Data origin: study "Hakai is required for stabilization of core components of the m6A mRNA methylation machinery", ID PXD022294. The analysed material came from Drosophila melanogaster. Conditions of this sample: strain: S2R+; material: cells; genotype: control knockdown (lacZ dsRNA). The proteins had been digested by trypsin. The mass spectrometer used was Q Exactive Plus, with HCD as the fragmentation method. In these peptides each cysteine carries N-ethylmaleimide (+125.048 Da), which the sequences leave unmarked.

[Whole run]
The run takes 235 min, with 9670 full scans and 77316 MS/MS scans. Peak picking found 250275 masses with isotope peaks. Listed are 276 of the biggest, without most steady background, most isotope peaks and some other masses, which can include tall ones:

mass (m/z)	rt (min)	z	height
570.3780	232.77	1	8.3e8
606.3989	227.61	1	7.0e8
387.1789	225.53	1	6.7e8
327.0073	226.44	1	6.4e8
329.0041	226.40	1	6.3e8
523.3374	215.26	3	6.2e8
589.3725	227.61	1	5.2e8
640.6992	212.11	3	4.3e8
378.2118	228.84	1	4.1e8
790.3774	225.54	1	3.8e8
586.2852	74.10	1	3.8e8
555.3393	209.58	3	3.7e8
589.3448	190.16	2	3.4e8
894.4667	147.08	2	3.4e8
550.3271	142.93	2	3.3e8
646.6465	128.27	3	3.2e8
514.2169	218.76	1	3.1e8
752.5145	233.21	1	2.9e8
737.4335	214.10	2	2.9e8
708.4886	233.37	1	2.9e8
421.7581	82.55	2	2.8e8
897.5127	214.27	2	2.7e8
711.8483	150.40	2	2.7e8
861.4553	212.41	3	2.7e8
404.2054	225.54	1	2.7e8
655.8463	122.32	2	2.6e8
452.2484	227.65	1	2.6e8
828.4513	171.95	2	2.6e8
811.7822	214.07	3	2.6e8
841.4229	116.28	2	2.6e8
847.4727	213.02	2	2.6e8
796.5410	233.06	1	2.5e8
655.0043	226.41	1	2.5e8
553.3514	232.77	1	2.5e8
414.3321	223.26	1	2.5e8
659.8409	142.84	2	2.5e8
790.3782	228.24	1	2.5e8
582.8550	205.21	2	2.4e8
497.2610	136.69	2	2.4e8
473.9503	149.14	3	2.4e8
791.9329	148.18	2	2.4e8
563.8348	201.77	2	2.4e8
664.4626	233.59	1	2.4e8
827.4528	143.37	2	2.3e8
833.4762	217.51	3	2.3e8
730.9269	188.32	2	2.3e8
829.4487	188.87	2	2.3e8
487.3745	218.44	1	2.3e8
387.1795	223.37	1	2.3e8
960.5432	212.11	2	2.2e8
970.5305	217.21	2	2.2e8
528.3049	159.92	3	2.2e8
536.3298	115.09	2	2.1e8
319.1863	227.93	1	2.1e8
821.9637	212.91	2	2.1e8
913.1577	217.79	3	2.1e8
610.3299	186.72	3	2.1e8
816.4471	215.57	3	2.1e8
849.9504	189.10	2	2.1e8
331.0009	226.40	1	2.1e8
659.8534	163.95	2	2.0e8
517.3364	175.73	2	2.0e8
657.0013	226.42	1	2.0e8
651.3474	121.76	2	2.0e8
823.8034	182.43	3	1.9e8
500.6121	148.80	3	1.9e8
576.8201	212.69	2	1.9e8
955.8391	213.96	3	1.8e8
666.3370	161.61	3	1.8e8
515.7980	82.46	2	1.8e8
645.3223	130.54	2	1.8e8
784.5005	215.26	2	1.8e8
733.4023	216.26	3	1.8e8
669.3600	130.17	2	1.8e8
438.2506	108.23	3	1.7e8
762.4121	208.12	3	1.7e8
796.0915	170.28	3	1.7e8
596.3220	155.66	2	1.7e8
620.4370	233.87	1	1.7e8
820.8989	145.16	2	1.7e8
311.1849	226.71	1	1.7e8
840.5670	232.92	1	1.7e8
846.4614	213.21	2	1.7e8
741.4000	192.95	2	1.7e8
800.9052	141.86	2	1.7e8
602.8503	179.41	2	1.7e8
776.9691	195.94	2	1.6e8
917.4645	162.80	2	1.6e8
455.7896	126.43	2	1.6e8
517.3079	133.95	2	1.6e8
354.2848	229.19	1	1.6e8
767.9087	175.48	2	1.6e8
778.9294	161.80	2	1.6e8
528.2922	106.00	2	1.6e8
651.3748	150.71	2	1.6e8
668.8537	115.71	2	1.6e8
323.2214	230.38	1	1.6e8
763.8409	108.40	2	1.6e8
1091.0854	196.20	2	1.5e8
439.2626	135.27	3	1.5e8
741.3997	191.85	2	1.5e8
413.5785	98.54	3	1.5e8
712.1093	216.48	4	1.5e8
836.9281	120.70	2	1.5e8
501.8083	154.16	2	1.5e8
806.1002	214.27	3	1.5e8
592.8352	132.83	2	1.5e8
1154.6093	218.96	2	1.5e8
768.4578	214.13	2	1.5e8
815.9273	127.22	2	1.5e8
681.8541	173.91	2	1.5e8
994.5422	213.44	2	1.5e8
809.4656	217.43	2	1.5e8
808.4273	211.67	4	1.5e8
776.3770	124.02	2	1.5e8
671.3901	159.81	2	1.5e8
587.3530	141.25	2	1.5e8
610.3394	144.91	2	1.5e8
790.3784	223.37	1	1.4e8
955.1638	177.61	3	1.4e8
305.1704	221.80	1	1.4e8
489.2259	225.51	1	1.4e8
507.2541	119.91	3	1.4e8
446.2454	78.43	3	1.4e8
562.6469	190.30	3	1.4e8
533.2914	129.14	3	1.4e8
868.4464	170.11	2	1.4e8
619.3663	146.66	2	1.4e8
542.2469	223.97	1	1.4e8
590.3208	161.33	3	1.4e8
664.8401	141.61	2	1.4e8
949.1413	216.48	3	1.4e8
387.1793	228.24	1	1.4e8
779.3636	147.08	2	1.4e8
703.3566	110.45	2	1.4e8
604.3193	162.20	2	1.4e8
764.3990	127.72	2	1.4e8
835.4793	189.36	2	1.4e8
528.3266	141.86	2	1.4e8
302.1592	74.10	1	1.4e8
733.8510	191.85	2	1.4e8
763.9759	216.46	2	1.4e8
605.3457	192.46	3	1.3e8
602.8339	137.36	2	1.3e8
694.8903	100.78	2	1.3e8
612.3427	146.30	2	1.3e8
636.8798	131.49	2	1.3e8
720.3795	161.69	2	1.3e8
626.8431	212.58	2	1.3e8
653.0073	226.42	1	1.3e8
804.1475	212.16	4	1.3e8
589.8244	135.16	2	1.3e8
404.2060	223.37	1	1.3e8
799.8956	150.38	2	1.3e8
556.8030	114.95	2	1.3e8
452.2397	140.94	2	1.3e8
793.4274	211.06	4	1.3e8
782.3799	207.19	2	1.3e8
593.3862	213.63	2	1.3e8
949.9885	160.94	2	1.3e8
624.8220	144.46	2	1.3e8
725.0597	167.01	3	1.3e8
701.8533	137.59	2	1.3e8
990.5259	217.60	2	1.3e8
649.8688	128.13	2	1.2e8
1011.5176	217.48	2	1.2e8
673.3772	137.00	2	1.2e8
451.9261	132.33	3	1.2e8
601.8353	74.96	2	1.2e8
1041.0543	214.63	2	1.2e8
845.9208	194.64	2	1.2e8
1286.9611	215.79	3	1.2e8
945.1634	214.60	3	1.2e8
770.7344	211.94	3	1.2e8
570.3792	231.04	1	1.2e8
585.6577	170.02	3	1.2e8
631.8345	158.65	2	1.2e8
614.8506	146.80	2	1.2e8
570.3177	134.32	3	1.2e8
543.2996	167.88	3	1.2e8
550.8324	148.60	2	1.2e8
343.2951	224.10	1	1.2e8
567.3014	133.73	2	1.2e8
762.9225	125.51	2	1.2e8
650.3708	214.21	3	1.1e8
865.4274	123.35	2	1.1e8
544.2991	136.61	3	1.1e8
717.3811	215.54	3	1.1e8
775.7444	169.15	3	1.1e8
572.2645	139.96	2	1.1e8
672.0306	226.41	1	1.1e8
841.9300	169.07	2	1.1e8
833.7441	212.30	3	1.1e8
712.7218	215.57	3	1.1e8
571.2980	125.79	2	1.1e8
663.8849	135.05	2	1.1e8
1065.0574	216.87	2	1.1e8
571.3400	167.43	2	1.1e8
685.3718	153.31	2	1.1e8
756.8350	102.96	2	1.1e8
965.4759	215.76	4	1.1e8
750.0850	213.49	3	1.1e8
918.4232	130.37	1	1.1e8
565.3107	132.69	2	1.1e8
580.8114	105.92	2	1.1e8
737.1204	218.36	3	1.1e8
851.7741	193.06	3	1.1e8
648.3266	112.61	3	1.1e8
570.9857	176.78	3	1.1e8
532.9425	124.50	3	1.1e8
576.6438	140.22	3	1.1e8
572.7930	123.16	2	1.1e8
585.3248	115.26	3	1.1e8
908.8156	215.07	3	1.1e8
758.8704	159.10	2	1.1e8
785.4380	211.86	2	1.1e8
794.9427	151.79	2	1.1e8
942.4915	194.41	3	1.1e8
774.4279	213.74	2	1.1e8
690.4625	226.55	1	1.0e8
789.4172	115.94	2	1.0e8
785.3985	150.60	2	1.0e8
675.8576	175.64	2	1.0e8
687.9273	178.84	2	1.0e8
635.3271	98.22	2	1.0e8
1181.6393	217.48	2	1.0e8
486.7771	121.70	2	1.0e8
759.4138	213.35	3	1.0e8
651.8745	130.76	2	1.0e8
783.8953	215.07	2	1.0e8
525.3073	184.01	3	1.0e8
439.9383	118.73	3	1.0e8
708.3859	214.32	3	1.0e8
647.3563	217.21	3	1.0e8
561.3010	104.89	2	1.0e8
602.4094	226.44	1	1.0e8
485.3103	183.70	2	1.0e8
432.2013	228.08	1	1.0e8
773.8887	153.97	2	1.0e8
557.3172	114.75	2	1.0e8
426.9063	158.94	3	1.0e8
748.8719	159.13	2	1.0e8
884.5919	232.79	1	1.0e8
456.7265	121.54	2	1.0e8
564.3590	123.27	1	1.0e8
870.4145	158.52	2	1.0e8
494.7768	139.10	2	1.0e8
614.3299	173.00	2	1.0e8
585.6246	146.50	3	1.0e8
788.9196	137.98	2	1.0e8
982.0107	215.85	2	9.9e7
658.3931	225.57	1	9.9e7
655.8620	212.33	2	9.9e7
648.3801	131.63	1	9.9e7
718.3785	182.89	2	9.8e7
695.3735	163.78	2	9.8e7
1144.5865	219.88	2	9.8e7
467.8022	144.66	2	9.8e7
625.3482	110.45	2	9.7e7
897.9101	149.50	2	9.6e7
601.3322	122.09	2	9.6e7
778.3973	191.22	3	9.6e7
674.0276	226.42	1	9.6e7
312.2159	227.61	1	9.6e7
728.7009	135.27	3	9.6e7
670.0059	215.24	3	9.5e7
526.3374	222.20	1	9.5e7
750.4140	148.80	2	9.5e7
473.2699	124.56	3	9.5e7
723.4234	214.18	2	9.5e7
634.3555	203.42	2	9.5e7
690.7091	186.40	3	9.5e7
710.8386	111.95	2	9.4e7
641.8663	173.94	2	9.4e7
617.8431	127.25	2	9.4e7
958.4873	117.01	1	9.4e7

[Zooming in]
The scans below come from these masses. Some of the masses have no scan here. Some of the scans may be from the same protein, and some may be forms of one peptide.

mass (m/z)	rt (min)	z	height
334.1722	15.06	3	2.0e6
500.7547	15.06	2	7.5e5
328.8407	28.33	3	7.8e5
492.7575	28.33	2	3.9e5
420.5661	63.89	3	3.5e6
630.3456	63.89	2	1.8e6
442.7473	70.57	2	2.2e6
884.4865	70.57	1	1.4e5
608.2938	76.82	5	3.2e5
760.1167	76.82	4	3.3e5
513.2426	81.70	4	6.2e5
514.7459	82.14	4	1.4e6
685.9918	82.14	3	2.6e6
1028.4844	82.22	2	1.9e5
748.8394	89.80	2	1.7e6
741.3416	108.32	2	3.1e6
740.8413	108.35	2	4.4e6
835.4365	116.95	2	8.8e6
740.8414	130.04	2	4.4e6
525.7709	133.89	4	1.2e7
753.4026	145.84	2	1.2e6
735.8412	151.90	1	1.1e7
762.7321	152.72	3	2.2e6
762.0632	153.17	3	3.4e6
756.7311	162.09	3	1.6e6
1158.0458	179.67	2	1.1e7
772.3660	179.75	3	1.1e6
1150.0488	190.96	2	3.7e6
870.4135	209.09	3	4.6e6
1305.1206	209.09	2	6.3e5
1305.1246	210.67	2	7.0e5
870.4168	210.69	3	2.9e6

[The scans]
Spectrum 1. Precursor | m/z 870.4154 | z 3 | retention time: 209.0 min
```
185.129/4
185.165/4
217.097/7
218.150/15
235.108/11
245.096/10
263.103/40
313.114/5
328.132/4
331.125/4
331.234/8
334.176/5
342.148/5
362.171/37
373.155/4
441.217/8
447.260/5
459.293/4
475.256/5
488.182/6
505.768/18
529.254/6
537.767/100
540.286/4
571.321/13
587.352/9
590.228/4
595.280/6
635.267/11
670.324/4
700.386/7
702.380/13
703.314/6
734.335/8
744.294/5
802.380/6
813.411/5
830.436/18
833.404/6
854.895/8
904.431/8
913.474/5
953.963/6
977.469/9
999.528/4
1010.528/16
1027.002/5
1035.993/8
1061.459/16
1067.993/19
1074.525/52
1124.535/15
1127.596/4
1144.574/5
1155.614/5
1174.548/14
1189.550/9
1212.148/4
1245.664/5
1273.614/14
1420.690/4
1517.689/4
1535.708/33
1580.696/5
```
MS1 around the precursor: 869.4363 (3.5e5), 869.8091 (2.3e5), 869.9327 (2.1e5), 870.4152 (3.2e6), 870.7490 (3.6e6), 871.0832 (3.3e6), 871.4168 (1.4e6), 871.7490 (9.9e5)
Sequence: FDVLCVVKDEFDPM[Oxidation]QDQQLAK 99%
Peaks accounted for:
185.129 internal LA
218.150 y2
235.108 a2
245.096 b2-H2O
263.103 b2
328.132 internal CV
331.234 y3
334.176 a3
342.148 internal LC
362.171 b3
373.155 internal PM[Oxidation]Q
441.217 internal VLC
447.260 a4
459.293 y4
475.256 b4
488.182 internal DPM[Oxidation]Q
505.768 y9-CH4SO^2
529.254 y9-NH3^2
537.767 y9^2
540.286 internal VLCV
587.352 y5
595.280 y10^2
702.380 y6
703.314 b5
744.294 internal PM[Oxidation]QDQQ
802.380 b6
813.411 y7-NH3
830.436 y7
854.895 y14^2
904.431 y15^2
913.474 y8-CH4SO
953.963 y16^2
977.469 y8
1010.528 y9-CH4SO
1035.993 y17-CH4SO^2
1067.993 y17^2
1074.525 y9
1124.535 y18^2
1144.574 b9
1189.550 y10
1273.614 b10
1420.690 b11
1517.689 b12-H2O
1535.708 b12
1580.696 y13

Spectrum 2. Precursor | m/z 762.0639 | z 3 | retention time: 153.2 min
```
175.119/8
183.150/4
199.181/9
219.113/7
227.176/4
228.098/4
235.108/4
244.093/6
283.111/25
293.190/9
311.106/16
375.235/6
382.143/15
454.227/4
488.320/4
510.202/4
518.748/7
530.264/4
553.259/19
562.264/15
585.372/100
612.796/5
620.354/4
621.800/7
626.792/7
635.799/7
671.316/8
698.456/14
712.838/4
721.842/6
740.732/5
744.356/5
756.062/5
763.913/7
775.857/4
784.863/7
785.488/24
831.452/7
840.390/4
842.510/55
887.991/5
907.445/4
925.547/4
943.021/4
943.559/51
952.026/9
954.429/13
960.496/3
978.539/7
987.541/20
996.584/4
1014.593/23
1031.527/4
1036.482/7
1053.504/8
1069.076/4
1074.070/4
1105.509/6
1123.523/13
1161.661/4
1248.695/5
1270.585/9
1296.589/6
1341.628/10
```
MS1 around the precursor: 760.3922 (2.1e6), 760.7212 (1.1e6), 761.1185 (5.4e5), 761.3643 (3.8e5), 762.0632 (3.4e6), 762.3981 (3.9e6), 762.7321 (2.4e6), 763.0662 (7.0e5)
Sequence: M[Oxidation]YAQLRQESFATGSLPITVR 99%
Peaks accounted for:
175.119 y1
219.113 internal FA
235.108 internal YA
283.111 a2
293.190 y5^2
311.106 b2
375.235 y3
382.143 b3
454.227 b7^2
488.320 y4
510.202 b4
518.748 b8^2
553.259 b9-H2O^2
562.264 b9^2
585.372 y5
626.792 b10-H2O^2
635.799 b10^2
671.316 b11^2
698.456 y6
712.838 b12-H2O^2
721.842 b12^2
740.732 parent-CH4SO^3
756.062 parent-H2O^3
784.863 b14-H2O^2
785.488 y7
831.452 y15^2
842.510 y8
887.991 y16^2
907.445 b7
925.547 y9-H2O
943.021 y17-H2O^2
943.559 y9
952.026 y17^2
978.539 y18-H2O^2
987.541 y18^2
996.584 y10-H2O
1014.593 y10
1036.482 b8
1069.076 y19^2
1105.509 b9-H2O
1123.523 b9
1161.661 y11
1248.695 y12
1270.585 b10
1341.628 b11

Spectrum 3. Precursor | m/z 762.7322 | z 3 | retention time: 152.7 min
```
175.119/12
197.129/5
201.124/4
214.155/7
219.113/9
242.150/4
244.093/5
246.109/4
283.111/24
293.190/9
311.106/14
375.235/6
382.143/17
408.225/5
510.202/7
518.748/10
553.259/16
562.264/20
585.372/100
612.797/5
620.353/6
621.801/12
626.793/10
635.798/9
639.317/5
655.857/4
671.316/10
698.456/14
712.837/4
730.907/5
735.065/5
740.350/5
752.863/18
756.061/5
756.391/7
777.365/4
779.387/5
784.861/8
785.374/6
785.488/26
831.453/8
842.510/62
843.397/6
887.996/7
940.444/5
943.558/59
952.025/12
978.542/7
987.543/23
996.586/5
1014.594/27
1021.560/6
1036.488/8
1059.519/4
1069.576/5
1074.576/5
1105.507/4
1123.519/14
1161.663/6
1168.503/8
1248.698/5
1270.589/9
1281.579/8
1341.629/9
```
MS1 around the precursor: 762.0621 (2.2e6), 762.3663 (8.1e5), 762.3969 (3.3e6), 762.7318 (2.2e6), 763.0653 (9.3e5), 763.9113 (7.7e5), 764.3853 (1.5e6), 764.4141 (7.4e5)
Sequence: M[Oxidation]YAQLRQESFATGSLPITVR selected as M+2 99%
Peaks accounted for:
175.119 y1
201.124 internal SL
214.155 internal QL-CO
219.113 internal FA
242.150 internal QL
246.109 internal TGS
283.111 a2
293.190 y5^2
311.106 b2
375.235 y3
382.143 b3
510.202 b4
518.748 b8^2
553.259 b9-H2O^2
562.264 b9^2
585.372 y5
626.793 b10-H2O^2
635.798 b10^2
671.316 b11^2
698.456 y6
712.837 b12-H2O^2
756.061 parent-H2O^3
756.391 parent-NH3^3
779.387 b6
784.861 b14-H2O^2
785.488 y7
831.453 y15^2
842.510 y8
887.996 y16^2
943.558 y9
952.025 y17^2
978.542 y18-H2O^2
987.543 y18^2
996.586 y10-H2O
1014.594 y10
1036.488 b8
1059.519 b9-CH4SO
1105.507 b9-H2O
1123.519 b9
1161.663 y11
1248.698 y12
1270.589 b10
1341.629 b11

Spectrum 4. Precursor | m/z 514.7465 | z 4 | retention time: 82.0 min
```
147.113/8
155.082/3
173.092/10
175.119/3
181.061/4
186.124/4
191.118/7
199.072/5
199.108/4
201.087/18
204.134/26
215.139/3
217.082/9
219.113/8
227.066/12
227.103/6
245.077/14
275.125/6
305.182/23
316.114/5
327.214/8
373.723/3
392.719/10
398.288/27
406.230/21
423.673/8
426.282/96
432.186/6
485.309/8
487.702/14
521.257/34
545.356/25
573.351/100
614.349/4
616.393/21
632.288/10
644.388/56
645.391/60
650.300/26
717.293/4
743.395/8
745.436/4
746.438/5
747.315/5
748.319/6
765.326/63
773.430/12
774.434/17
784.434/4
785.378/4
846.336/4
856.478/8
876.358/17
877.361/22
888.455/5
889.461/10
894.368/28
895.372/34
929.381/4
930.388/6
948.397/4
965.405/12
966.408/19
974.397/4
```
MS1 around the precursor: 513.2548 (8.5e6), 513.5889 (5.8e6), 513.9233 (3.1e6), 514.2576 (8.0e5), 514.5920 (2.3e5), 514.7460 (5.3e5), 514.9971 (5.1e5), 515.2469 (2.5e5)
Sequence: HHPSEEEQPELEEPQLK 90%
Peaks accounted for:
147.113 y1
275.125 b2
423.673 b7^2
485.309 y4
487.702 b8^2
614.349 y5
717.293 b6
743.395 y6
846.336 b7
856.478 y7
974.397 b8
Probably mixed in: RIGVFAEDEDTTGK (3+, m/z 513.26): y2 204.134, y3 305.182, b3 327.214, y4 406.230, b4 426.282, y5 521.257, b5 573.351, b6 644.388, y6 650.300, y7 765.326, b7 773.430, b8 888.455, y8 894.368, y9 965.405

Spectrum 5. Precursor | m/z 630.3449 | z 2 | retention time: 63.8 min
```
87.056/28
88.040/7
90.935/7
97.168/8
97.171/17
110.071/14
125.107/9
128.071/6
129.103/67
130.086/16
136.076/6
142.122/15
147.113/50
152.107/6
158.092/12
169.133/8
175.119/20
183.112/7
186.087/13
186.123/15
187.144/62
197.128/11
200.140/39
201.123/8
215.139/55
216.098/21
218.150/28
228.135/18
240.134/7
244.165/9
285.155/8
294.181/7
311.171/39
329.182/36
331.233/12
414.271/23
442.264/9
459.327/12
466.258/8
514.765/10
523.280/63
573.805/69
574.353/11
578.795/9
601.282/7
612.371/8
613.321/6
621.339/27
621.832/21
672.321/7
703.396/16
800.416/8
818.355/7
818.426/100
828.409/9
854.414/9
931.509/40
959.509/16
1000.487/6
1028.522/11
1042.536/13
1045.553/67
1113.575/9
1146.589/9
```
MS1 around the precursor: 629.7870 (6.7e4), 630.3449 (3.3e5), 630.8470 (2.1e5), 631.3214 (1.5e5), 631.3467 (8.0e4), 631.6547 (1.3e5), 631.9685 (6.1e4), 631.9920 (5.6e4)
Sequence: LTNIDEDKIAK 99%
Peaks accounted for:
87.056 immonium N
88.040 immonium D
129.103 y1-H2O
130.086 y1-NH3
147.113 y1
187.144 a2
197.128 b2-H2O
200.140 y2-H2O
201.123 y2-NH3
215.139 b2
216.098 internal TN
218.150 y2
228.135 internal NI
311.171 b3-H2O
329.182 b3
331.233 y3
414.271 a4
442.264 b4
459.327 y4
466.258 y8^2
514.765 y9-NH3^2
523.280 y9^2
573.805 y10^2
574.353 y5
621.339 parent-H2O^2
621.832 parent-NH3^2
703.396 y6
800.416 y7-H2O
818.426 y7
931.509 y8
1028.522 y9-NH3
1042.536 b9
1045.553 y9
1113.575 b10
1146.589 y10

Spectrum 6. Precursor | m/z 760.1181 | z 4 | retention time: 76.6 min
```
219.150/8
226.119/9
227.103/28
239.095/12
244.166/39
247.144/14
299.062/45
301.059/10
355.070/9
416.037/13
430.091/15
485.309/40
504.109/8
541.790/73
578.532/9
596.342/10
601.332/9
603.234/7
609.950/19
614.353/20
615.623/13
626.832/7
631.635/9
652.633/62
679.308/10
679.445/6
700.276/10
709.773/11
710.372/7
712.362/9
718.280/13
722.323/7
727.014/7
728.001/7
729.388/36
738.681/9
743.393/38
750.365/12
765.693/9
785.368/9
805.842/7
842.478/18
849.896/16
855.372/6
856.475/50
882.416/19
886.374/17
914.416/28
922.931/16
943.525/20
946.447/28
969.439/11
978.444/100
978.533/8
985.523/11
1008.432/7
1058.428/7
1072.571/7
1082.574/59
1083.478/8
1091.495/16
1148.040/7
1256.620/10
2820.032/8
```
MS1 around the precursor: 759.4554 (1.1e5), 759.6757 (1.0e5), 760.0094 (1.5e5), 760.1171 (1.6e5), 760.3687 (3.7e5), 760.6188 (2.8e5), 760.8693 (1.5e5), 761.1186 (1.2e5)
Against scan 4, the neutral mass is about 981.49 Da heavier. The peaks in common include scan 4's y4, y5, y6 and y7. Shifted by that mass, divided by the ion's charge: scan 4's b2 to 1256.620 (b10 here), b7^2 to 914.416 (b15^2 here), b8^2 to 978.444 (b16^2 here).
Sequence: FVVHSHM[Oxidation]KHHPSEEEQPELEEPQLK 90%
Peaks accounted for:
219.150 a2
226.119 internal QP
227.103 internal PE
247.144 b2
485.309 y4
541.790 y9^2
596.342 y5-H2O
609.950 b15^3
614.353 y5
652.633 b16^3
700.276 internal PSEEEQ
728.001 b18^3
743.393 y6
765.693 b19^3
785.368 b13^2
849.896 b14^2
856.475 y7
882.416 y15-H2O^2
914.416 b15^2
969.439 b16-H2O^2
978.444 b16^2
985.523 y8
1082.574 y9
1091.495 b18^2
1148.040 b19^2
1256.620 b10
Probably mixed in: GSDM[Oxidation]AHSALGDM[Oxidation]ETIQQSAAPK (3+, m/z 759.68): y2 244.166, y6 601.332, y7 729.388, y8 842.478, b9 886.374, y9 943.525, b11 1058.428, y10 1072.571

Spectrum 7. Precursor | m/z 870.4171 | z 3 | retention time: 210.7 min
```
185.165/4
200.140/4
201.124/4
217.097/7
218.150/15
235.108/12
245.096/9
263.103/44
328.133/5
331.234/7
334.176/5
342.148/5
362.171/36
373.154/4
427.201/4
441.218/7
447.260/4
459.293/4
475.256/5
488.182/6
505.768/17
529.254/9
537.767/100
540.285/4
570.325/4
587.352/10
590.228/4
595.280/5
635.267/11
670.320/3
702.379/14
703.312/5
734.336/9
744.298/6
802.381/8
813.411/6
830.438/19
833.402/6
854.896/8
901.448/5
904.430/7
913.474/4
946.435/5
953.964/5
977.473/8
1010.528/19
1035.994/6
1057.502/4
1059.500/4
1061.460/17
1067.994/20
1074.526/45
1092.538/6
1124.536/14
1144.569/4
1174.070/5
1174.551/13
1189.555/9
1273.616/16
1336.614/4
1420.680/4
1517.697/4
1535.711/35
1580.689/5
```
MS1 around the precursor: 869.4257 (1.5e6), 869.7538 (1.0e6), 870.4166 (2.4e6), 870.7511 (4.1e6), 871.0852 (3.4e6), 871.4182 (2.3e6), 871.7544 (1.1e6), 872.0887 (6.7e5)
Same precursor as scan 1, but 2 min later. The peaks in common include scan 1's y10, y10^2, y13, y14^2, y15^2, y16^2, y17^2 and y18^2.
Sequence: FDVLCVVKDEFDPM[Oxidation]QDQQLAK 99%
Peaks accounted for:
200.140 y2-H2O
201.124 y2-NH3
218.150 y2
235.108 a2
245.096 b2-H2O
263.103 b2
328.133 internal CV
331.234 y3
334.176 a3
342.148 internal LC
362.171 b3
373.154 internal PM[Oxidation]Q
427.201 internal CVV
441.218 internal VLC
447.260 a4
459.293 y4
475.256 b4
488.182 internal DPM[Oxidation]Q
505.768 y9-CH4SO^2
529.254 y9-NH3^2
537.767 y9^2
540.285 internal VLCV
570.325 y5-NH3
587.352 y5
595.280 y10^2
702.379 y6
703.312 b5
744.298 internal PM[Oxidation]QDQQ
802.381 b6
813.411 y7-NH3
830.438 y7
854.896 y14^2
901.448 b7
904.430 y15^2
913.474 y8-CH4SO
953.964 y16^2
977.473 y8
1010.528 y9-CH4SO
1035.994 y17-CH4SO^2
1057.502 y9-NH3
1067.994 y17^2
1074.526 y9
1092.538 y18-CH4SO^2
1124.536 y18^2
1144.569 b9
1174.070 y19^2
1189.555 y10
1273.616 b10
1336.614 y11
1420.680 b11
1517.697 b12-H2O
1535.711 b12
1580.689 y13

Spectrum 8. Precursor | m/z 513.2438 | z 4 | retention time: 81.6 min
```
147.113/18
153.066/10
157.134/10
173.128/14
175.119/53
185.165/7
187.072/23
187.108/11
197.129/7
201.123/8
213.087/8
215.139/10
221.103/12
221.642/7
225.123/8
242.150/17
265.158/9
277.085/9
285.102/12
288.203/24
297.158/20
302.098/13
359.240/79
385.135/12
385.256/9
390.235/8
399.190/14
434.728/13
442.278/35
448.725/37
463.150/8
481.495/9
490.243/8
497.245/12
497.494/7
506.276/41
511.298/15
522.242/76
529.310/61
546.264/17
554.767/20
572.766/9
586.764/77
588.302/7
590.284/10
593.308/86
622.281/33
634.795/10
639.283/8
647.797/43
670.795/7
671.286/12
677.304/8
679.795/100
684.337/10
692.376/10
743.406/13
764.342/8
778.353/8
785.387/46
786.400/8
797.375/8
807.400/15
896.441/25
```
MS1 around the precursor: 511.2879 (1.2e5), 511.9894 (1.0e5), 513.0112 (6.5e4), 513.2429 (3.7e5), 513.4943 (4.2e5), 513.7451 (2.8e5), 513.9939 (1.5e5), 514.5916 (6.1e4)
Sequence: M[Dioxidation]HLRENVMEADVSM[Oxidation]AIR 45%; or MHLRENVM[Dioxidation]EADVSM[Oxidation]AIR 40%; or none of these 15%
The fragments leave the site open.
Fragments explained for the leading candidate:
175.119 y1
187.072 internal AD
187.108 internal VS
265.158 y5-CH4SO^2
288.203 y2
297.158 y5^2
359.240 y3
442.278 y4-CH4SO
497.245 parent-CH4SO^4
497.494 parent-CH4SO^4+i
506.276 y4
522.242 b8^2
529.310 y5-CH4SO
546.264 y14^3
586.764 b9^2
593.308 y5
622.281 b10^2
670.795 b11-H2O^2
671.286 b11-NH3^2
679.795 b11^2
692.376 y6
743.406 y7-CH4SO
807.400 y7

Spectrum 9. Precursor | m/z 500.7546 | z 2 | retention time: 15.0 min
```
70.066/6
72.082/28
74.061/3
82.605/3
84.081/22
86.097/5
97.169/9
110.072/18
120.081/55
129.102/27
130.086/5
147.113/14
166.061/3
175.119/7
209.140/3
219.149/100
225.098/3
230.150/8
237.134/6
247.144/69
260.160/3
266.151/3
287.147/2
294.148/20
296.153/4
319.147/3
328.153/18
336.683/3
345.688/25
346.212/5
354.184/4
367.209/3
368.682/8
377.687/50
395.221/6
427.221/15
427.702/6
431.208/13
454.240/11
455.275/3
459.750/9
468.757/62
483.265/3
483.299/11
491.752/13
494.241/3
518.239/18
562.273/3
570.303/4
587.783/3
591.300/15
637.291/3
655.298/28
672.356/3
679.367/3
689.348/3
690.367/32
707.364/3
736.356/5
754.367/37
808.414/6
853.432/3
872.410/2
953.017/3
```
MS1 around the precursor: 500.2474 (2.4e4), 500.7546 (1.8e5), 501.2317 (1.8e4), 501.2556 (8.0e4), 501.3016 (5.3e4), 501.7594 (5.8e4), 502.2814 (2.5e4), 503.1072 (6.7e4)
Sequence: FVVHSHM[Oxidation]K 99%
Peaks accounted for:
72.082 immonium V
84.081 immonium K-NH3
110.072 immonium H
120.081 immonium F
129.102 y1-H2O
130.086 y1-NH3
147.113 y1
209.140 internal VH-CO
219.149 a2
225.098 internal HS
230.150 y2-CH4SO
237.134 internal VH
247.144 b2
294.148 y2
296.153 y5-CH4SO^2
319.147 y5-H2O^2
328.153 y5^2
345.688 y6-CH4SO^2
346.212 b3
354.184 b6^2
367.209 y3-CH4SO
368.682 y6-H2O^2
377.687 y6^2
395.221 y7-CH4SO^2
427.221 y7^2
427.702 b7^2
431.208 y3
454.240 y4-CH4SO
468.757 parent-CH4SO^2
491.752 parent-H2O^2
518.239 y4
570.303 b5
591.300 y5-CH4SO
637.291 y5-H2O
655.298 y5
679.367 a6
689.348 b6-H2O
690.367 y6-CH4SO
707.364 b6
736.356 y6-H2O
754.367 y6
853.432 y7

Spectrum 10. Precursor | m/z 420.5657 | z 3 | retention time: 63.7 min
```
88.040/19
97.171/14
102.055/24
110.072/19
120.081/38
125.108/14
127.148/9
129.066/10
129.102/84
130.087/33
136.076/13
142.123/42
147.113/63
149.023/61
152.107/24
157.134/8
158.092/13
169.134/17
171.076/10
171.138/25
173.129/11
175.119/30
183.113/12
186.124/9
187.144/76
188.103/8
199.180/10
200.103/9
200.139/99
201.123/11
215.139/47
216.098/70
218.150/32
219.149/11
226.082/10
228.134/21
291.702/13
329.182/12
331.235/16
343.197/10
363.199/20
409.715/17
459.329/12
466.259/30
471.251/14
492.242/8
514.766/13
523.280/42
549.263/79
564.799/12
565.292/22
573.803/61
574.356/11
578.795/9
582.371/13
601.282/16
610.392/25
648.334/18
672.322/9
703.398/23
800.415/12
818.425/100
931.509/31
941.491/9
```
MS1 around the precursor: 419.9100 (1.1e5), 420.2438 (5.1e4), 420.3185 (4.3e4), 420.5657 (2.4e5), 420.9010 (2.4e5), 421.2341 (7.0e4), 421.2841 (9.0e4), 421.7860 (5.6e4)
Same neutral mass as scan 5, in a different charge state and at about the same time. The peaks in common include scan 5's y4, y5, y6, y7, y8, y8^2, y9^2 and y10^2.
Sequence: LTNIDEDKIAK 99%
Peaks accounted for:
88.040 immonium D
102.055 immonium E
129.102 y1-H2O
130.087 y1-NH3
147.113 y1
187.144 a2
188.103 internal TN-CO
200.139 y2-H2O
201.123 y2-NH3
215.139 b2
216.098 internal TN
218.150 y2
228.134 internal NI
329.182 b3
331.235 y3
343.197 y6-H2O^2
409.715 y7^2
459.329 y4
466.259 y8^2
514.766 y9-NH3^2
523.280 y9^2
564.799 y10-H2O^2
565.292 y10-NH3^2
573.803 y10^2
574.356 y5
703.398 y6
800.415 y7-H2O
818.425 y7
931.509 y8

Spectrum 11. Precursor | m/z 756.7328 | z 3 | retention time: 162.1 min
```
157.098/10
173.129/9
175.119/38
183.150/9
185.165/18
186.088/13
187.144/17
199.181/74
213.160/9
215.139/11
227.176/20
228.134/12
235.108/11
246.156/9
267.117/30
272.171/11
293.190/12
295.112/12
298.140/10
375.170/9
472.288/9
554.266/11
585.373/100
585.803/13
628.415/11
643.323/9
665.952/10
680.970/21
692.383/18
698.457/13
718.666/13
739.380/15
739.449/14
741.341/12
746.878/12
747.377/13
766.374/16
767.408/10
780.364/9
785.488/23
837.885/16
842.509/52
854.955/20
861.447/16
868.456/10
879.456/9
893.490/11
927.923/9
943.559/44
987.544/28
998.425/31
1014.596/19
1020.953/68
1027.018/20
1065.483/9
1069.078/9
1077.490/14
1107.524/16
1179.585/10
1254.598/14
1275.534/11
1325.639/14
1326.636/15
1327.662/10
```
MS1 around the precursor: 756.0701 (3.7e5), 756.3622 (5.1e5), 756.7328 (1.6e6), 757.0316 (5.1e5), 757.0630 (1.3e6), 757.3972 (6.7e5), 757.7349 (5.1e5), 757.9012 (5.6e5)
Compared with scan 2, this peptide measures about 15.99 Da lighter. Recurring here: scan 2's y5^2, y6, y7, y8, y9, y10, y18^2 and y19^2. Moved by the same mass, divided by the ion's charge: that scan's b2 to 295.112, b9 to 1107.524, b9^2 to 554.266, b10 to 1254.598, b11 to 1325.639.
Sequence: MYAQLRQESFATGSLPITVR 99%
Peaks accounted for:
175.119 y1
267.117 a2
293.190 y5^2
295.112 b2
554.266 b9^2
585.373 y5
698.457 y6
785.488 y7
842.509 y8
943.559 y9
987.544 y18^2
1014.596 y10
1069.078 y19^2
1107.524 b9
1254.598 b10
1325.639 b11
1326.636 b11+i

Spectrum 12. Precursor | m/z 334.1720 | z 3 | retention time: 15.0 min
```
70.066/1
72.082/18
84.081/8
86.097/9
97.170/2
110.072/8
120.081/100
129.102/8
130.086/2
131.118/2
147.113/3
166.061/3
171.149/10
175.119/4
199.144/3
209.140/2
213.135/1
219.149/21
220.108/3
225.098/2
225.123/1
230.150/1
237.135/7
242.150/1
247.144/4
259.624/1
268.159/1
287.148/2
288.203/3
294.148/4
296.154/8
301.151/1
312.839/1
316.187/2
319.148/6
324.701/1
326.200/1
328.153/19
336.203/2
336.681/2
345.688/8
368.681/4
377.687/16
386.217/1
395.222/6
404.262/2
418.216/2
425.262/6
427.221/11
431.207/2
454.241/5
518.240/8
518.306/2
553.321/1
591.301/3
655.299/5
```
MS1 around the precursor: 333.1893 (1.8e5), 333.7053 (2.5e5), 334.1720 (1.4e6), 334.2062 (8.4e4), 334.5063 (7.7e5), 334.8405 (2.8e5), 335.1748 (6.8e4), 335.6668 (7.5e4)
Same neutral mass as scan 9, in a different charge state and at about the same time. Shared peaks include that scan's y1, y2, y3, y4, y5, y5^2, y6^2 and y7^2.
Sequence: FVVHSHM[Oxidation]K 99%
Peaks accounted for:
72.082 immonium V
84.081 immonium K-NH3
110.072 immonium H
120.081 immonium F
129.102 y1-H2O
130.086 y1-NH3
147.113 y1
171.149 internal VV-CO
199.144 internal VV
209.140 internal VH-CO
219.149 a2
225.098 internal HS
230.150 y2-CH4SO
237.135 internal VH
247.144 b2
259.624 y4^2
294.148 y2
296.154 y5-CH4SO^2
312.839 parent-CH4SO^3
319.148 y5-H2O^2
328.153 y5^2
336.203 internal VVH
345.688 y6-CH4SO^2
368.681 y6-H2O^2
377.687 y6^2
395.222 y7-CH4SO^2
418.216 y7-H2O^2
427.221 y7^2
431.207 y3
454.241 y4-CH4SO
518.240 y4
591.301 y5-CH4SO
655.299 y5

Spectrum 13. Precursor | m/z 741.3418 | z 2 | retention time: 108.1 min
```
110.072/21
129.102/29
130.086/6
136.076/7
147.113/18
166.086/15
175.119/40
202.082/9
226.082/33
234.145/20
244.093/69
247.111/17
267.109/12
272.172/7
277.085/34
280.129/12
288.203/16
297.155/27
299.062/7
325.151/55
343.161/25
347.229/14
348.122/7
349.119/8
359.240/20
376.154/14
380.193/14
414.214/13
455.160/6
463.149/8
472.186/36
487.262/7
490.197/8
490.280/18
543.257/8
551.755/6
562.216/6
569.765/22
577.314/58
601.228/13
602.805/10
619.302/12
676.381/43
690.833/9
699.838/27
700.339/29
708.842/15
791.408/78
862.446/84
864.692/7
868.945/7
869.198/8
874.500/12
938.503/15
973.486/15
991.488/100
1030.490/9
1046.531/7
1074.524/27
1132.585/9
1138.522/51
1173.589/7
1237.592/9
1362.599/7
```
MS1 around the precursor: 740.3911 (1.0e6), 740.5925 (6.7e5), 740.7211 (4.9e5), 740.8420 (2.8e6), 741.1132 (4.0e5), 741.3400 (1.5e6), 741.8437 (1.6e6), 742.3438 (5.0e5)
Sequence: ENVM[Oxidation]EADVSMAIR selected as M+1 99%
Peaks accounted for:
175.119 y1
226.082 b2-H2O
244.093 b2
247.111 internal VM[Oxidation]
277.085 internal M[Oxidation]E
288.203 y2
325.151 b3-H2O
343.161 b3
348.122 internal M[Oxidation]EA
359.240 y3
376.154 internal VM[Oxidation]E
463.149 internal M[Oxidation]EAD
472.186 b4-H2O
490.197 b4
490.280 y4
569.765 y10^2
577.314 y5
601.228 b5-H2O
619.302 y11^2
676.381 y6
708.842 parent-CH4SO^2
791.408 y7
862.446 y8
973.486 y9-H2O
991.488 y9
1074.524 y10-CH4SO
1138.522 y10
1173.589 y11-CH4SO
1237.592 y11

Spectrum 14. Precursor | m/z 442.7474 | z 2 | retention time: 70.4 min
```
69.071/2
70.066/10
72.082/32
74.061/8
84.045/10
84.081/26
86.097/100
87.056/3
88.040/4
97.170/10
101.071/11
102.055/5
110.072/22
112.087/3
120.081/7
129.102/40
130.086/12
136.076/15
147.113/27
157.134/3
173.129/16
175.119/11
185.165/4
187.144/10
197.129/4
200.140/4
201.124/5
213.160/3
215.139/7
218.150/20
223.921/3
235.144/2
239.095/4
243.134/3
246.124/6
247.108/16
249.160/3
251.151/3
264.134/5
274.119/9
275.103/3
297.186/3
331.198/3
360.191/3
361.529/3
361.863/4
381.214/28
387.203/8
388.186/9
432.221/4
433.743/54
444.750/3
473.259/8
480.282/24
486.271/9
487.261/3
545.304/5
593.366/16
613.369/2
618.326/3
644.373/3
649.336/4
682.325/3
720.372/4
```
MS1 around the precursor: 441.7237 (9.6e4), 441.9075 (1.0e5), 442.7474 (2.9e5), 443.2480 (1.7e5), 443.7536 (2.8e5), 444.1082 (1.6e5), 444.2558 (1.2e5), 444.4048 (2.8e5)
Sequence: QYIVYAK 99%
Peaks accounted for:
72.082 immonium V
84.045 immonium Q-NH3
84.081 immonium K-NH3
86.097 immonium L/I
101.071 a1
129.102 y1-H2O
130.086 y1-NH3
136.076 immonium Y
147.113 y1
185.165 internal IV-CO
200.140 y2-H2O
201.124 y2-NH3
213.160 internal IV
218.150 y2
264.134 a2
274.119 b2-H2O
275.103 b2-NH3
297.186 y5^2
381.214 y3
387.203 b3-H2O
388.186 b3-NH3
433.743 parent-H2O^2
480.282 y4
486.271 b4-H2O
593.366 y5
649.336 b5-H2O
720.372 b6-H2O

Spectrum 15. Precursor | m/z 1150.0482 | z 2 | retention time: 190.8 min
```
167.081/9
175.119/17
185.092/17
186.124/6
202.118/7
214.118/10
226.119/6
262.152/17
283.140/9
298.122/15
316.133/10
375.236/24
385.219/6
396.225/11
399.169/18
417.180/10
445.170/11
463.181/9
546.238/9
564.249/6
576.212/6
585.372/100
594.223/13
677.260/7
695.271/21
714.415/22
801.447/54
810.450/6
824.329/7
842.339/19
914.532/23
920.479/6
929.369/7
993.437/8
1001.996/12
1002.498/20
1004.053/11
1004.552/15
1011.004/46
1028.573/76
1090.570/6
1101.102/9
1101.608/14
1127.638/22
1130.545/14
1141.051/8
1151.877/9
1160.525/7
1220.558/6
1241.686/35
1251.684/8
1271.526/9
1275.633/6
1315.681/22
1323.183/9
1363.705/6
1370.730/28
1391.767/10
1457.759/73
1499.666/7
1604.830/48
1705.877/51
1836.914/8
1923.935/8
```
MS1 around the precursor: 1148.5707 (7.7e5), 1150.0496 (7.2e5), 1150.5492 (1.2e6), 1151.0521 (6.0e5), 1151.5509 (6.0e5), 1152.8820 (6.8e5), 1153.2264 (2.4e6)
Sequence: YDPSMTFSENVNLSEPILSR 99%
Peaks accounted for:
167.081 internal PS-H2O
175.119 y1
185.092 internal PS
186.124 internal NV-CO
214.118 internal NV
262.152 y2
298.122 internal PSM-H2O
316.133 internal PSM
375.236 y3
417.180 internal PSMT
445.170 b4-H2O
463.181 b4
564.249 internal PSMTF
576.212 b5-H2O
585.372 y5
594.223 b5
677.260 b6-H2O
695.271 b6
714.415 y6
801.447 y7
824.329 b7-H2O
842.339 b7
914.532 y8
929.369 b8
1001.996 y18-H2O^2
1002.498 y18-NH3^2
1011.004 y18^2
1028.573 y9
1127.638 y10
1141.051 parent-H2O^2
1241.686 y11
1271.526 b11
1370.730 y12
1457.759 y13
1604.830 y14
1705.877 y15
1836.914 y16
1923.935 y17

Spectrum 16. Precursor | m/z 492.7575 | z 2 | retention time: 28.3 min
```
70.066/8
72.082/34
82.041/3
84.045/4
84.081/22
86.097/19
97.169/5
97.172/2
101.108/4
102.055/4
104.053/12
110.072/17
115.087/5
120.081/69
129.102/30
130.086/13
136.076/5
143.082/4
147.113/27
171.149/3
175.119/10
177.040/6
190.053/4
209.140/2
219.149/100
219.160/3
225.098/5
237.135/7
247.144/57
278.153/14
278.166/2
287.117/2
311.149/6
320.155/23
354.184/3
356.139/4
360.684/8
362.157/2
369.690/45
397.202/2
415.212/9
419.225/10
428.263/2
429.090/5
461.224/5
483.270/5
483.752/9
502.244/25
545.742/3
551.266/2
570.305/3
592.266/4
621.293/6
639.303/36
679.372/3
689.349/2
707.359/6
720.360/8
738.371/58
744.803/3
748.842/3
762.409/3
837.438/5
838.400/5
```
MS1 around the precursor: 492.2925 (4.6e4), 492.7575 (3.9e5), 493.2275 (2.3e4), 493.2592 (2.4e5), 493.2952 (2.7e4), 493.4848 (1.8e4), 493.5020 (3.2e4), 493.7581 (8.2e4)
Relative to scan 12, this peptide measures about 15.99 Da lighter. Shared peaks include that scan's b2 and y1. Shifted by that mass, divided by the ion's charge: that scan's y2 to 278.153, y3 to 415.212, y4 to 502.244, y5 to 639.303, y5^2 to 320.155.
Sequence: FVVHSHMK 99%
Peaks accounted for:
72.082 immonium V
84.081 immonium K-NH3
101.108 immonium K
104.053 immonium M
110.072 immonium H
120.081 immonium F
129.102 y1-H2O
130.086 y1-NH3
147.113 y1
209.140 internal VH-CO
219.149 a2
225.098 internal HS
237.135 internal VH
247.144 b2
278.153 y2
311.149 y5-H2O^2
320.155 y5^2
354.184 b6^2
356.139 internal SHM
360.684 y6-H2O^2
362.157 internal HSH
369.690 y6^2
397.202 y3-H2O
415.212 y3
419.225 y7^2
461.224 internal VHSH
483.270 b4
483.752 parent-H2O^2
502.244 y4
570.305 b5
621.293 y5-H2O
639.303 y5
679.372 a6
689.349 b6-H2O
707.359 b6
720.360 y6-H2O
738.371 y6
837.438 y7
838.400 b7

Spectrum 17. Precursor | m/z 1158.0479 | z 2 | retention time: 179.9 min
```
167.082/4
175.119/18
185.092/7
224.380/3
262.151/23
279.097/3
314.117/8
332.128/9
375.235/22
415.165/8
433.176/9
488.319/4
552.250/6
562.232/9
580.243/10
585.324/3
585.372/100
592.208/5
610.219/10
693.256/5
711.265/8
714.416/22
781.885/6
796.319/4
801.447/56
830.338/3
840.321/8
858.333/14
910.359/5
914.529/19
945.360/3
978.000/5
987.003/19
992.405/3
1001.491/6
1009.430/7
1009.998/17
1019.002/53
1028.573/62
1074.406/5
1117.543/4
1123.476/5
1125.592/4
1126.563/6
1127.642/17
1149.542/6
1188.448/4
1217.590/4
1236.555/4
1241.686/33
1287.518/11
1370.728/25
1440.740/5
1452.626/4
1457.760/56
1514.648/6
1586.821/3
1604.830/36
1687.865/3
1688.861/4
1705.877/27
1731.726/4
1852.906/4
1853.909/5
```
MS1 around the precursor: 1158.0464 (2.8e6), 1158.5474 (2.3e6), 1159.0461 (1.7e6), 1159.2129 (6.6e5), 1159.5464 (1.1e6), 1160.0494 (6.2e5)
Against scan 15, this peptide measures about 16.00 Da heavier. Shared peaks include that scan's y8, y9, y10, y11, y12, y13, y14 and y15. Shifted by that mass: scan 15's b5 to 610.219, b6 to 711.265, b7 to 858.333, b8 to 945.360, b11 to 1287.518.
Sequence: YDPSM[Oxidation]TFSENVNLSEPILSR 99%
Peaks accounted for:
167.082 internal PS-H2O
175.119 y1
185.092 internal PS
262.151 y2
279.097 b2
314.117 internal PSM[Oxidation]-H2O
332.128 internal PSM[Oxidation]
375.235 y3
433.176 internal PSM[Oxidation]T
488.319 y4
580.243 internal PSM[Oxidation]TF
585.372 y5
592.208 b5-H2O
610.219 b5
693.256 b6-H2O
711.265 b6
714.416 y6
801.447 y7
830.338 a7
840.321 b7-H2O
858.333 b7
914.529 y8
945.360 b8
987.003 y18-CH4SO^2
1009.998 y18-H2O^2
1019.002 y18^2
1028.573 y9
1074.406 b9
1127.642 y10
1149.542 parent-NH3^2
1188.448 b10
1241.686 y11
1287.518 b11
1370.728 y12
1440.740 y13-NH3
1457.760 y13
1514.648 b13
1586.821 y14-H2O
1604.830 y14
1687.865 y15-H2O
1688.861 y15-NH3
1705.877 y15
1852.906 y16
1853.909 y16+i

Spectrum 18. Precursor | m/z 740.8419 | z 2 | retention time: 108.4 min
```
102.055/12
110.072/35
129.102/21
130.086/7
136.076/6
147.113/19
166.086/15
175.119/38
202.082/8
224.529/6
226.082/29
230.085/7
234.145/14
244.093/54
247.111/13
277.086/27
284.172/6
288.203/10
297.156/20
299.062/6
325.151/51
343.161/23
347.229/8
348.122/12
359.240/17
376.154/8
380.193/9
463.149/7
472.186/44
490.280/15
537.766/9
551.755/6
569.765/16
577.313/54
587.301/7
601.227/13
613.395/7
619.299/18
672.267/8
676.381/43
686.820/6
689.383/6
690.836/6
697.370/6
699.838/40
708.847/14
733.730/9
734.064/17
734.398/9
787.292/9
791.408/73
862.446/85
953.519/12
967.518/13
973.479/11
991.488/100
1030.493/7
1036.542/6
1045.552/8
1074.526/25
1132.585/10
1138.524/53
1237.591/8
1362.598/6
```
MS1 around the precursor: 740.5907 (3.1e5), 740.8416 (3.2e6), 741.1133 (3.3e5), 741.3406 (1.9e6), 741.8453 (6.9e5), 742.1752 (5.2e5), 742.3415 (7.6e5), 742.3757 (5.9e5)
Sequence: ENVM[Oxidation]EADVSMAIR 99%
Peaks accounted for:
102.055 a1
175.119 y1
226.082 b2-H2O
244.093 b2
247.111 internal VM[Oxidation]
277.086 internal M[Oxidation]E
288.203 y2
325.151 b3-H2O
343.161 b3
348.122 internal M[Oxidation]EA
359.240 y3
376.154 internal VM[Oxidation]E
463.149 internal M[Oxidation]EAD
472.186 b4-H2O
490.280 y4
537.766 y10-CH4SO^2
569.765 y10^2
577.313 y5
587.301 y11-CH4SO^2
601.227 b5-H2O
619.299 y11^2
672.267 b6-H2O
676.381 y6
708.847 parent-CH4SO^2
787.292 b7-H2O
791.408 y7
862.446 y8
973.479 y9-H2O
991.488 y9
1074.526 y10-CH4SO
1138.524 y10
1237.591 y11

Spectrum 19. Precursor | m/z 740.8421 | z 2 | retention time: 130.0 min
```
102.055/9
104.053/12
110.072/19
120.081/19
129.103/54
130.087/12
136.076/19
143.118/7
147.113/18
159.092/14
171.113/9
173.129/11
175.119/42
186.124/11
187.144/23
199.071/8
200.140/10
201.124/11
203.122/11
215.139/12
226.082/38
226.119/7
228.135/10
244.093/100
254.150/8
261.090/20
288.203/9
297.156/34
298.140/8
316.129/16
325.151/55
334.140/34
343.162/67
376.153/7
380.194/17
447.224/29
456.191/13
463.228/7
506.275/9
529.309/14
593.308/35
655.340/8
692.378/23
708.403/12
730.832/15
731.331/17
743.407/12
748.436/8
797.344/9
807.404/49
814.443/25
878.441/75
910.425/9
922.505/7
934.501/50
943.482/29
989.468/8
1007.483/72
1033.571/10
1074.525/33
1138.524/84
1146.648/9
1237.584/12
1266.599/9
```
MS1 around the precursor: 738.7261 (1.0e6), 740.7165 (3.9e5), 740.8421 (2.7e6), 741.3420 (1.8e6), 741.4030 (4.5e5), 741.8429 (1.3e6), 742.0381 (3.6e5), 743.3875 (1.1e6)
The same precursor as scan 18, but 22 min later. A modification may sit on another residue here, which would move the fragments between the two sites. Shared peaks include that scan's b2, b3, y1, y2, y10 and y11.
Sequence: ENVMEADVSM[Oxidation]AIR 99%
Peaks accounted for:
102.055 a1
104.053 immonium M
175.119 y1
226.082 b2-H2O
244.093 b2
261.090 internal ME
288.203 y2
325.151 b3-H2O
343.162 b3
456.191 b4-H2O
506.275 y4
529.309 y5-CH4SO
593.308 y5
692.378 y6
743.407 y7-CH4SO
807.404 y7
814.443 y8-CH4SO
878.441 y8
943.482 y9-CH4SO
989.468 y9-H2O
1007.483 y9
1074.525 y10-CH4SO
1138.524 y10
1237.584 y11

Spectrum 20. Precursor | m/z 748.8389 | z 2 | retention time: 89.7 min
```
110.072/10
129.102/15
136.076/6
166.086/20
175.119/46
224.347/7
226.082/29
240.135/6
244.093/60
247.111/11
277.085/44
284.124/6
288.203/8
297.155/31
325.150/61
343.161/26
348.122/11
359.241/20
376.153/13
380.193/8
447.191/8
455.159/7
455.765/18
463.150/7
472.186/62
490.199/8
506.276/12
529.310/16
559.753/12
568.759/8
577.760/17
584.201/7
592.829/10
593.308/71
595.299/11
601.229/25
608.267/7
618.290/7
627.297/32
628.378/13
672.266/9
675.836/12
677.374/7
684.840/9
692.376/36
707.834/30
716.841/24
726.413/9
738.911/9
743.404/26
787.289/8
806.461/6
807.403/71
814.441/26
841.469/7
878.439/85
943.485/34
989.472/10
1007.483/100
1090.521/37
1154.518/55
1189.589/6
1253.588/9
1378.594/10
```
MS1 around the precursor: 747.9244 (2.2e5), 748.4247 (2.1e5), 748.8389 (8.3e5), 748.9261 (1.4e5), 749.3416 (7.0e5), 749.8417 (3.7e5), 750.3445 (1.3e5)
Against scan 19, the neutral mass is about 15.99 Da heavier. The peaks in common include scan 19's y1, y2, y4, y5, y6, y7, y8 and y9. Moved by the same mass: scan 19's y10 to 1154.518, y11 to 1253.588.
Sequence: ENVM[Oxidation]EADVSM[Oxidation]AIR 99%
Peaks accounted for:
175.119 y1
226.082 b2-H2O
244.093 b2
247.111 internal VM[Oxidation]
277.085 internal M[Oxidation]E
288.203 y2
325.150 b3-H2O
343.161 b3
348.122 internal M[Oxidation]EA
359.241 y3
376.153 internal VM[Oxidation]E
447.191 internal VM[Oxidation]EA
463.150 internal M[Oxidation]EAD
472.186 b4-H2O
490.199 b4
506.276 y4
529.310 y5-CH4SO
568.759 y10-H2O^2
577.760 y10^2
593.308 y5
595.299 y11-CH4SO^2
601.229 b5-H2O
618.290 y11-H2O^2
627.297 y11^2
628.378 y6-CH4SO
672.266 b6-H2O
692.376 y6
716.841 parent-CH4SO^2
743.404 y7-CH4SO
787.289 b7-H2O
807.403 y7
814.441 y8-CH4SO
878.439 y8
943.485 y9-CH4SO
989.472 y9-H2O
1007.483 y9
1090.521 y10-CH4SO
1154.518 y10
1189.589 y11-CH4SO
1253.588 y11

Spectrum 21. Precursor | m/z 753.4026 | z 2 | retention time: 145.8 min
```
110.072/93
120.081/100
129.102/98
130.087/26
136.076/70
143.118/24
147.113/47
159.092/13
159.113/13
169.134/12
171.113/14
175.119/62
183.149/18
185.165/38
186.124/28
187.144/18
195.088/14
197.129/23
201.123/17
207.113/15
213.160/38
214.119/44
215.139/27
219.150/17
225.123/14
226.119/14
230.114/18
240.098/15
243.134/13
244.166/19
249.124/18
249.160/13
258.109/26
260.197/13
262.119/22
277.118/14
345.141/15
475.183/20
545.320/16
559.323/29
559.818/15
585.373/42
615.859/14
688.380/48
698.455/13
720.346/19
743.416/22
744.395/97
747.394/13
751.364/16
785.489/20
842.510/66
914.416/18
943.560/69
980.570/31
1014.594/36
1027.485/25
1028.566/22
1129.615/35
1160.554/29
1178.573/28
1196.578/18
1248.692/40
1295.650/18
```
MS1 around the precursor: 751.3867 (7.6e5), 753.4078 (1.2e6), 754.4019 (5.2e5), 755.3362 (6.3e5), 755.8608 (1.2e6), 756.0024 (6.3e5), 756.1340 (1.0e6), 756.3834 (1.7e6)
Relative to scan 11, this peptide measures about 762.39 Da lighter. The peaks in common include that scan's y1, y5, y6, y7, y8, y9 and y10. Shifted by that mass: scan 11's b9 to 345.141 (b3 here).
Sequence: QESFATGSLPITVR 99%
Peaks accounted for:
120.081 immonium F
175.119 y1
230.114 a2
240.098 b2-H2O
258.109 b2
345.141 b3
475.183 b4-NH3
585.373 y5
698.455 y6
744.395 parent-H2O^2
785.489 y7
842.510 y8
943.560 y9
1014.594 y10
1248.692 y12

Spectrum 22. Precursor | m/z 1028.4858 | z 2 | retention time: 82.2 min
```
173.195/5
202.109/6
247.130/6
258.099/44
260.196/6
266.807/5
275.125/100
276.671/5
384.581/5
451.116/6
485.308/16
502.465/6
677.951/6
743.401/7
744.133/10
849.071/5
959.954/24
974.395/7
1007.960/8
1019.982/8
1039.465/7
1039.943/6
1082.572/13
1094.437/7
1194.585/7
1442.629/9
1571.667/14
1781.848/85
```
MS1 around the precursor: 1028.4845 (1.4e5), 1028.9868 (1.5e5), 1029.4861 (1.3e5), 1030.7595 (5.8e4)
The same neutral mass as scan 4, in a different charge state and at about the same time. Recurring here: that scan's b2, b8, y4 and y6.
Sequence: HHPSEEEQPELEEPQLK 90%
Peaks accounted for:
247.130 a2
260.196 y2
275.125 b2
485.308 y4
743.401 y6
959.954 y16^2
974.395 b8
1082.572 y9
1442.629 b12
1571.667 b13
1781.848 y15

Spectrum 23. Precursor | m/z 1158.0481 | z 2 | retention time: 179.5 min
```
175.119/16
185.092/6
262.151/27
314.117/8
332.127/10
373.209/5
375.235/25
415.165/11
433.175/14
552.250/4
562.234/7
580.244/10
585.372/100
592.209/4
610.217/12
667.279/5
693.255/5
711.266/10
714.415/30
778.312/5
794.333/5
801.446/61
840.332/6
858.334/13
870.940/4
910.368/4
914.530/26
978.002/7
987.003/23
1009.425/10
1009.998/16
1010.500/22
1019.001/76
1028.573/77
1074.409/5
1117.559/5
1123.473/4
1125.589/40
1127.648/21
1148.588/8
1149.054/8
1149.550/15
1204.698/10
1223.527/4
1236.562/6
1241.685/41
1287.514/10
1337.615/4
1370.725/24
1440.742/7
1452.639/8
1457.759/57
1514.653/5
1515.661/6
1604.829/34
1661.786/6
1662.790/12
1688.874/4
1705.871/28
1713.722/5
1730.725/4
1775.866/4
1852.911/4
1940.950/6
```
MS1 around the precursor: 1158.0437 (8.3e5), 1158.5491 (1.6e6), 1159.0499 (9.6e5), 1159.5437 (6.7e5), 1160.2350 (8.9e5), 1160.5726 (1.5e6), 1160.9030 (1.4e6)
Same precursor as scan 17 and at about the same time. Recurring here: that scan's y10, y11, y12, y13, y14, y15, y16 and y18^2.
Sequence: YDPSM[Oxidation]TFSENVNLSEPILSR 99%
Peaks accounted for:
175.119 y1
185.092 internal PS
262.151 y2
314.117 internal PSM[Oxidation]-H2O
332.127 internal PSM[Oxidation]
375.235 y3
433.175 internal PSM[Oxidation]T
580.244 internal PSM[Oxidation]TF
585.372 y5
592.209 b5-H2O
610.217 b5
667.279 internal PSM[Oxidation]TFS
693.255 b6-H2O
711.266 b6
714.415 y6
794.333 b7-CH4SO
801.446 y7
840.332 b7-H2O
858.334 b7
914.530 y8
987.003 y18-CH4SO^2
1009.998 y18-H2O^2
1010.500 y18-H2O^2+i
1019.001 y18^2
1028.573 y9
1074.409 b9
1127.648 y10
1223.527 b11-CH4SO
1241.685 y11
1287.514 b11
1370.725 y12
1440.742 y13-NH3
1457.759 y13
1514.653 b13
1515.661 b13+i
1604.829 y14
1705.871 y15
1730.725 b15
1852.911 y16

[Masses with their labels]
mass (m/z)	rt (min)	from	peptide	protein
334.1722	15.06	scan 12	FVVHSHM[Oxidation]K	Mcm2
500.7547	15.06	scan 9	FVVHSHM[Oxidation]K	Mcm2
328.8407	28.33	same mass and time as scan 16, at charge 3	FVVHSHMK	Mcm2
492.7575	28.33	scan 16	FVVHSHMK	Mcm2
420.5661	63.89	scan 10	LTNIDEDKIAK	Mcm2
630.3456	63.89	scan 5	LTNIDEDKIAK	Mcm2
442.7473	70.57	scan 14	QYIVYAK	Mcm2
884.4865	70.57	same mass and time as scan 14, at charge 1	QYIVYAK	Mcm2
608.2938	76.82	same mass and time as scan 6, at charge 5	FVVHSHM[Oxidation]KHHPSEEEQPELEEPQLK	Mcm2
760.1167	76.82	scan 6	FVVHSHM[Oxidation]KHHPSEEEQPELEEPQLK	Mcm2
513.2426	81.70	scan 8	M[Dioxidation]HLRENVMEADVSM[Oxidation]AIR (site uncertain)	Mcm2
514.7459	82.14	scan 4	HHPSEEEQPELEEPQLK	Mcm2
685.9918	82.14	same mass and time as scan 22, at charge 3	HHPSEEEQPELEEPQLK	Mcm2
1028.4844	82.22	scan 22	HHPSEEEQPELEEPQLK	Mcm2
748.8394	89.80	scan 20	ENVM[Oxidation]EADVSM[Oxidation]AIR	Mcm2
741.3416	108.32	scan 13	ENVM[Oxidation]EADVSMAIR selected as M+1	Mcm2
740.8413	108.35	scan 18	ENVM[Oxidation]EADVSMAIR	Mcm2
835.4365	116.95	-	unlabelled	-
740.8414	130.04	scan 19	ENVMEADVSM[Oxidation]AIR	Mcm2
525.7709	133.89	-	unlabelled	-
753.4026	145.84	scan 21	QESFATGSLPITVR	Mcm2
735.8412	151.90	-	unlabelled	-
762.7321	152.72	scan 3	M[Oxidation]YAQLRQESFATGSLPITVR selected as M+2	Mcm2
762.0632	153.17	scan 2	M[Oxidation]YAQLRQESFATGSLPITVR	Mcm2
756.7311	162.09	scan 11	MYAQLRQESFATGSLPITVR	Mcm2
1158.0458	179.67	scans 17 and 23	YDPSM[Oxidation]TFSENVNLSEPILSR	Mcm2
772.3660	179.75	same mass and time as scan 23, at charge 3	YDPSM[Oxidation]TFSENVNLSEPILSR	Mcm2
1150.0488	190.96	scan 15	YDPSMTFSENVNLSEPILSR	Mcm2
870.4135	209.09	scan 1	FDVLCVVKDEFDPM[Oxidation]QDQQLAK	Mcm2
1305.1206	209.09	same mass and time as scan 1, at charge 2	FDVLCVVKDEFDPM[Oxidation]QDQQLAK	Mcm2
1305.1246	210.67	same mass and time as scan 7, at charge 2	FDVLCVVKDEFDPM[Oxidation]QDQQLAK	Mcm2
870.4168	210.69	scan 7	FDVLCVVKDEFDPM[Oxidation]QDQQLAK	Mcm2

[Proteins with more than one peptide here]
- Scans 1, 2, 3, 4, 5, 6, 7, 8, 9, 10, 11, 12, 13, 14, 15, 16, 17, 18, 19, 20, 21, 22 and 23: 11 peptides of DNA replication licensing factor Mcm2 (Mcm2, P49735). These scans cover residues 622-687, 699-705, 712-742 and 757-773 of its 887 residues.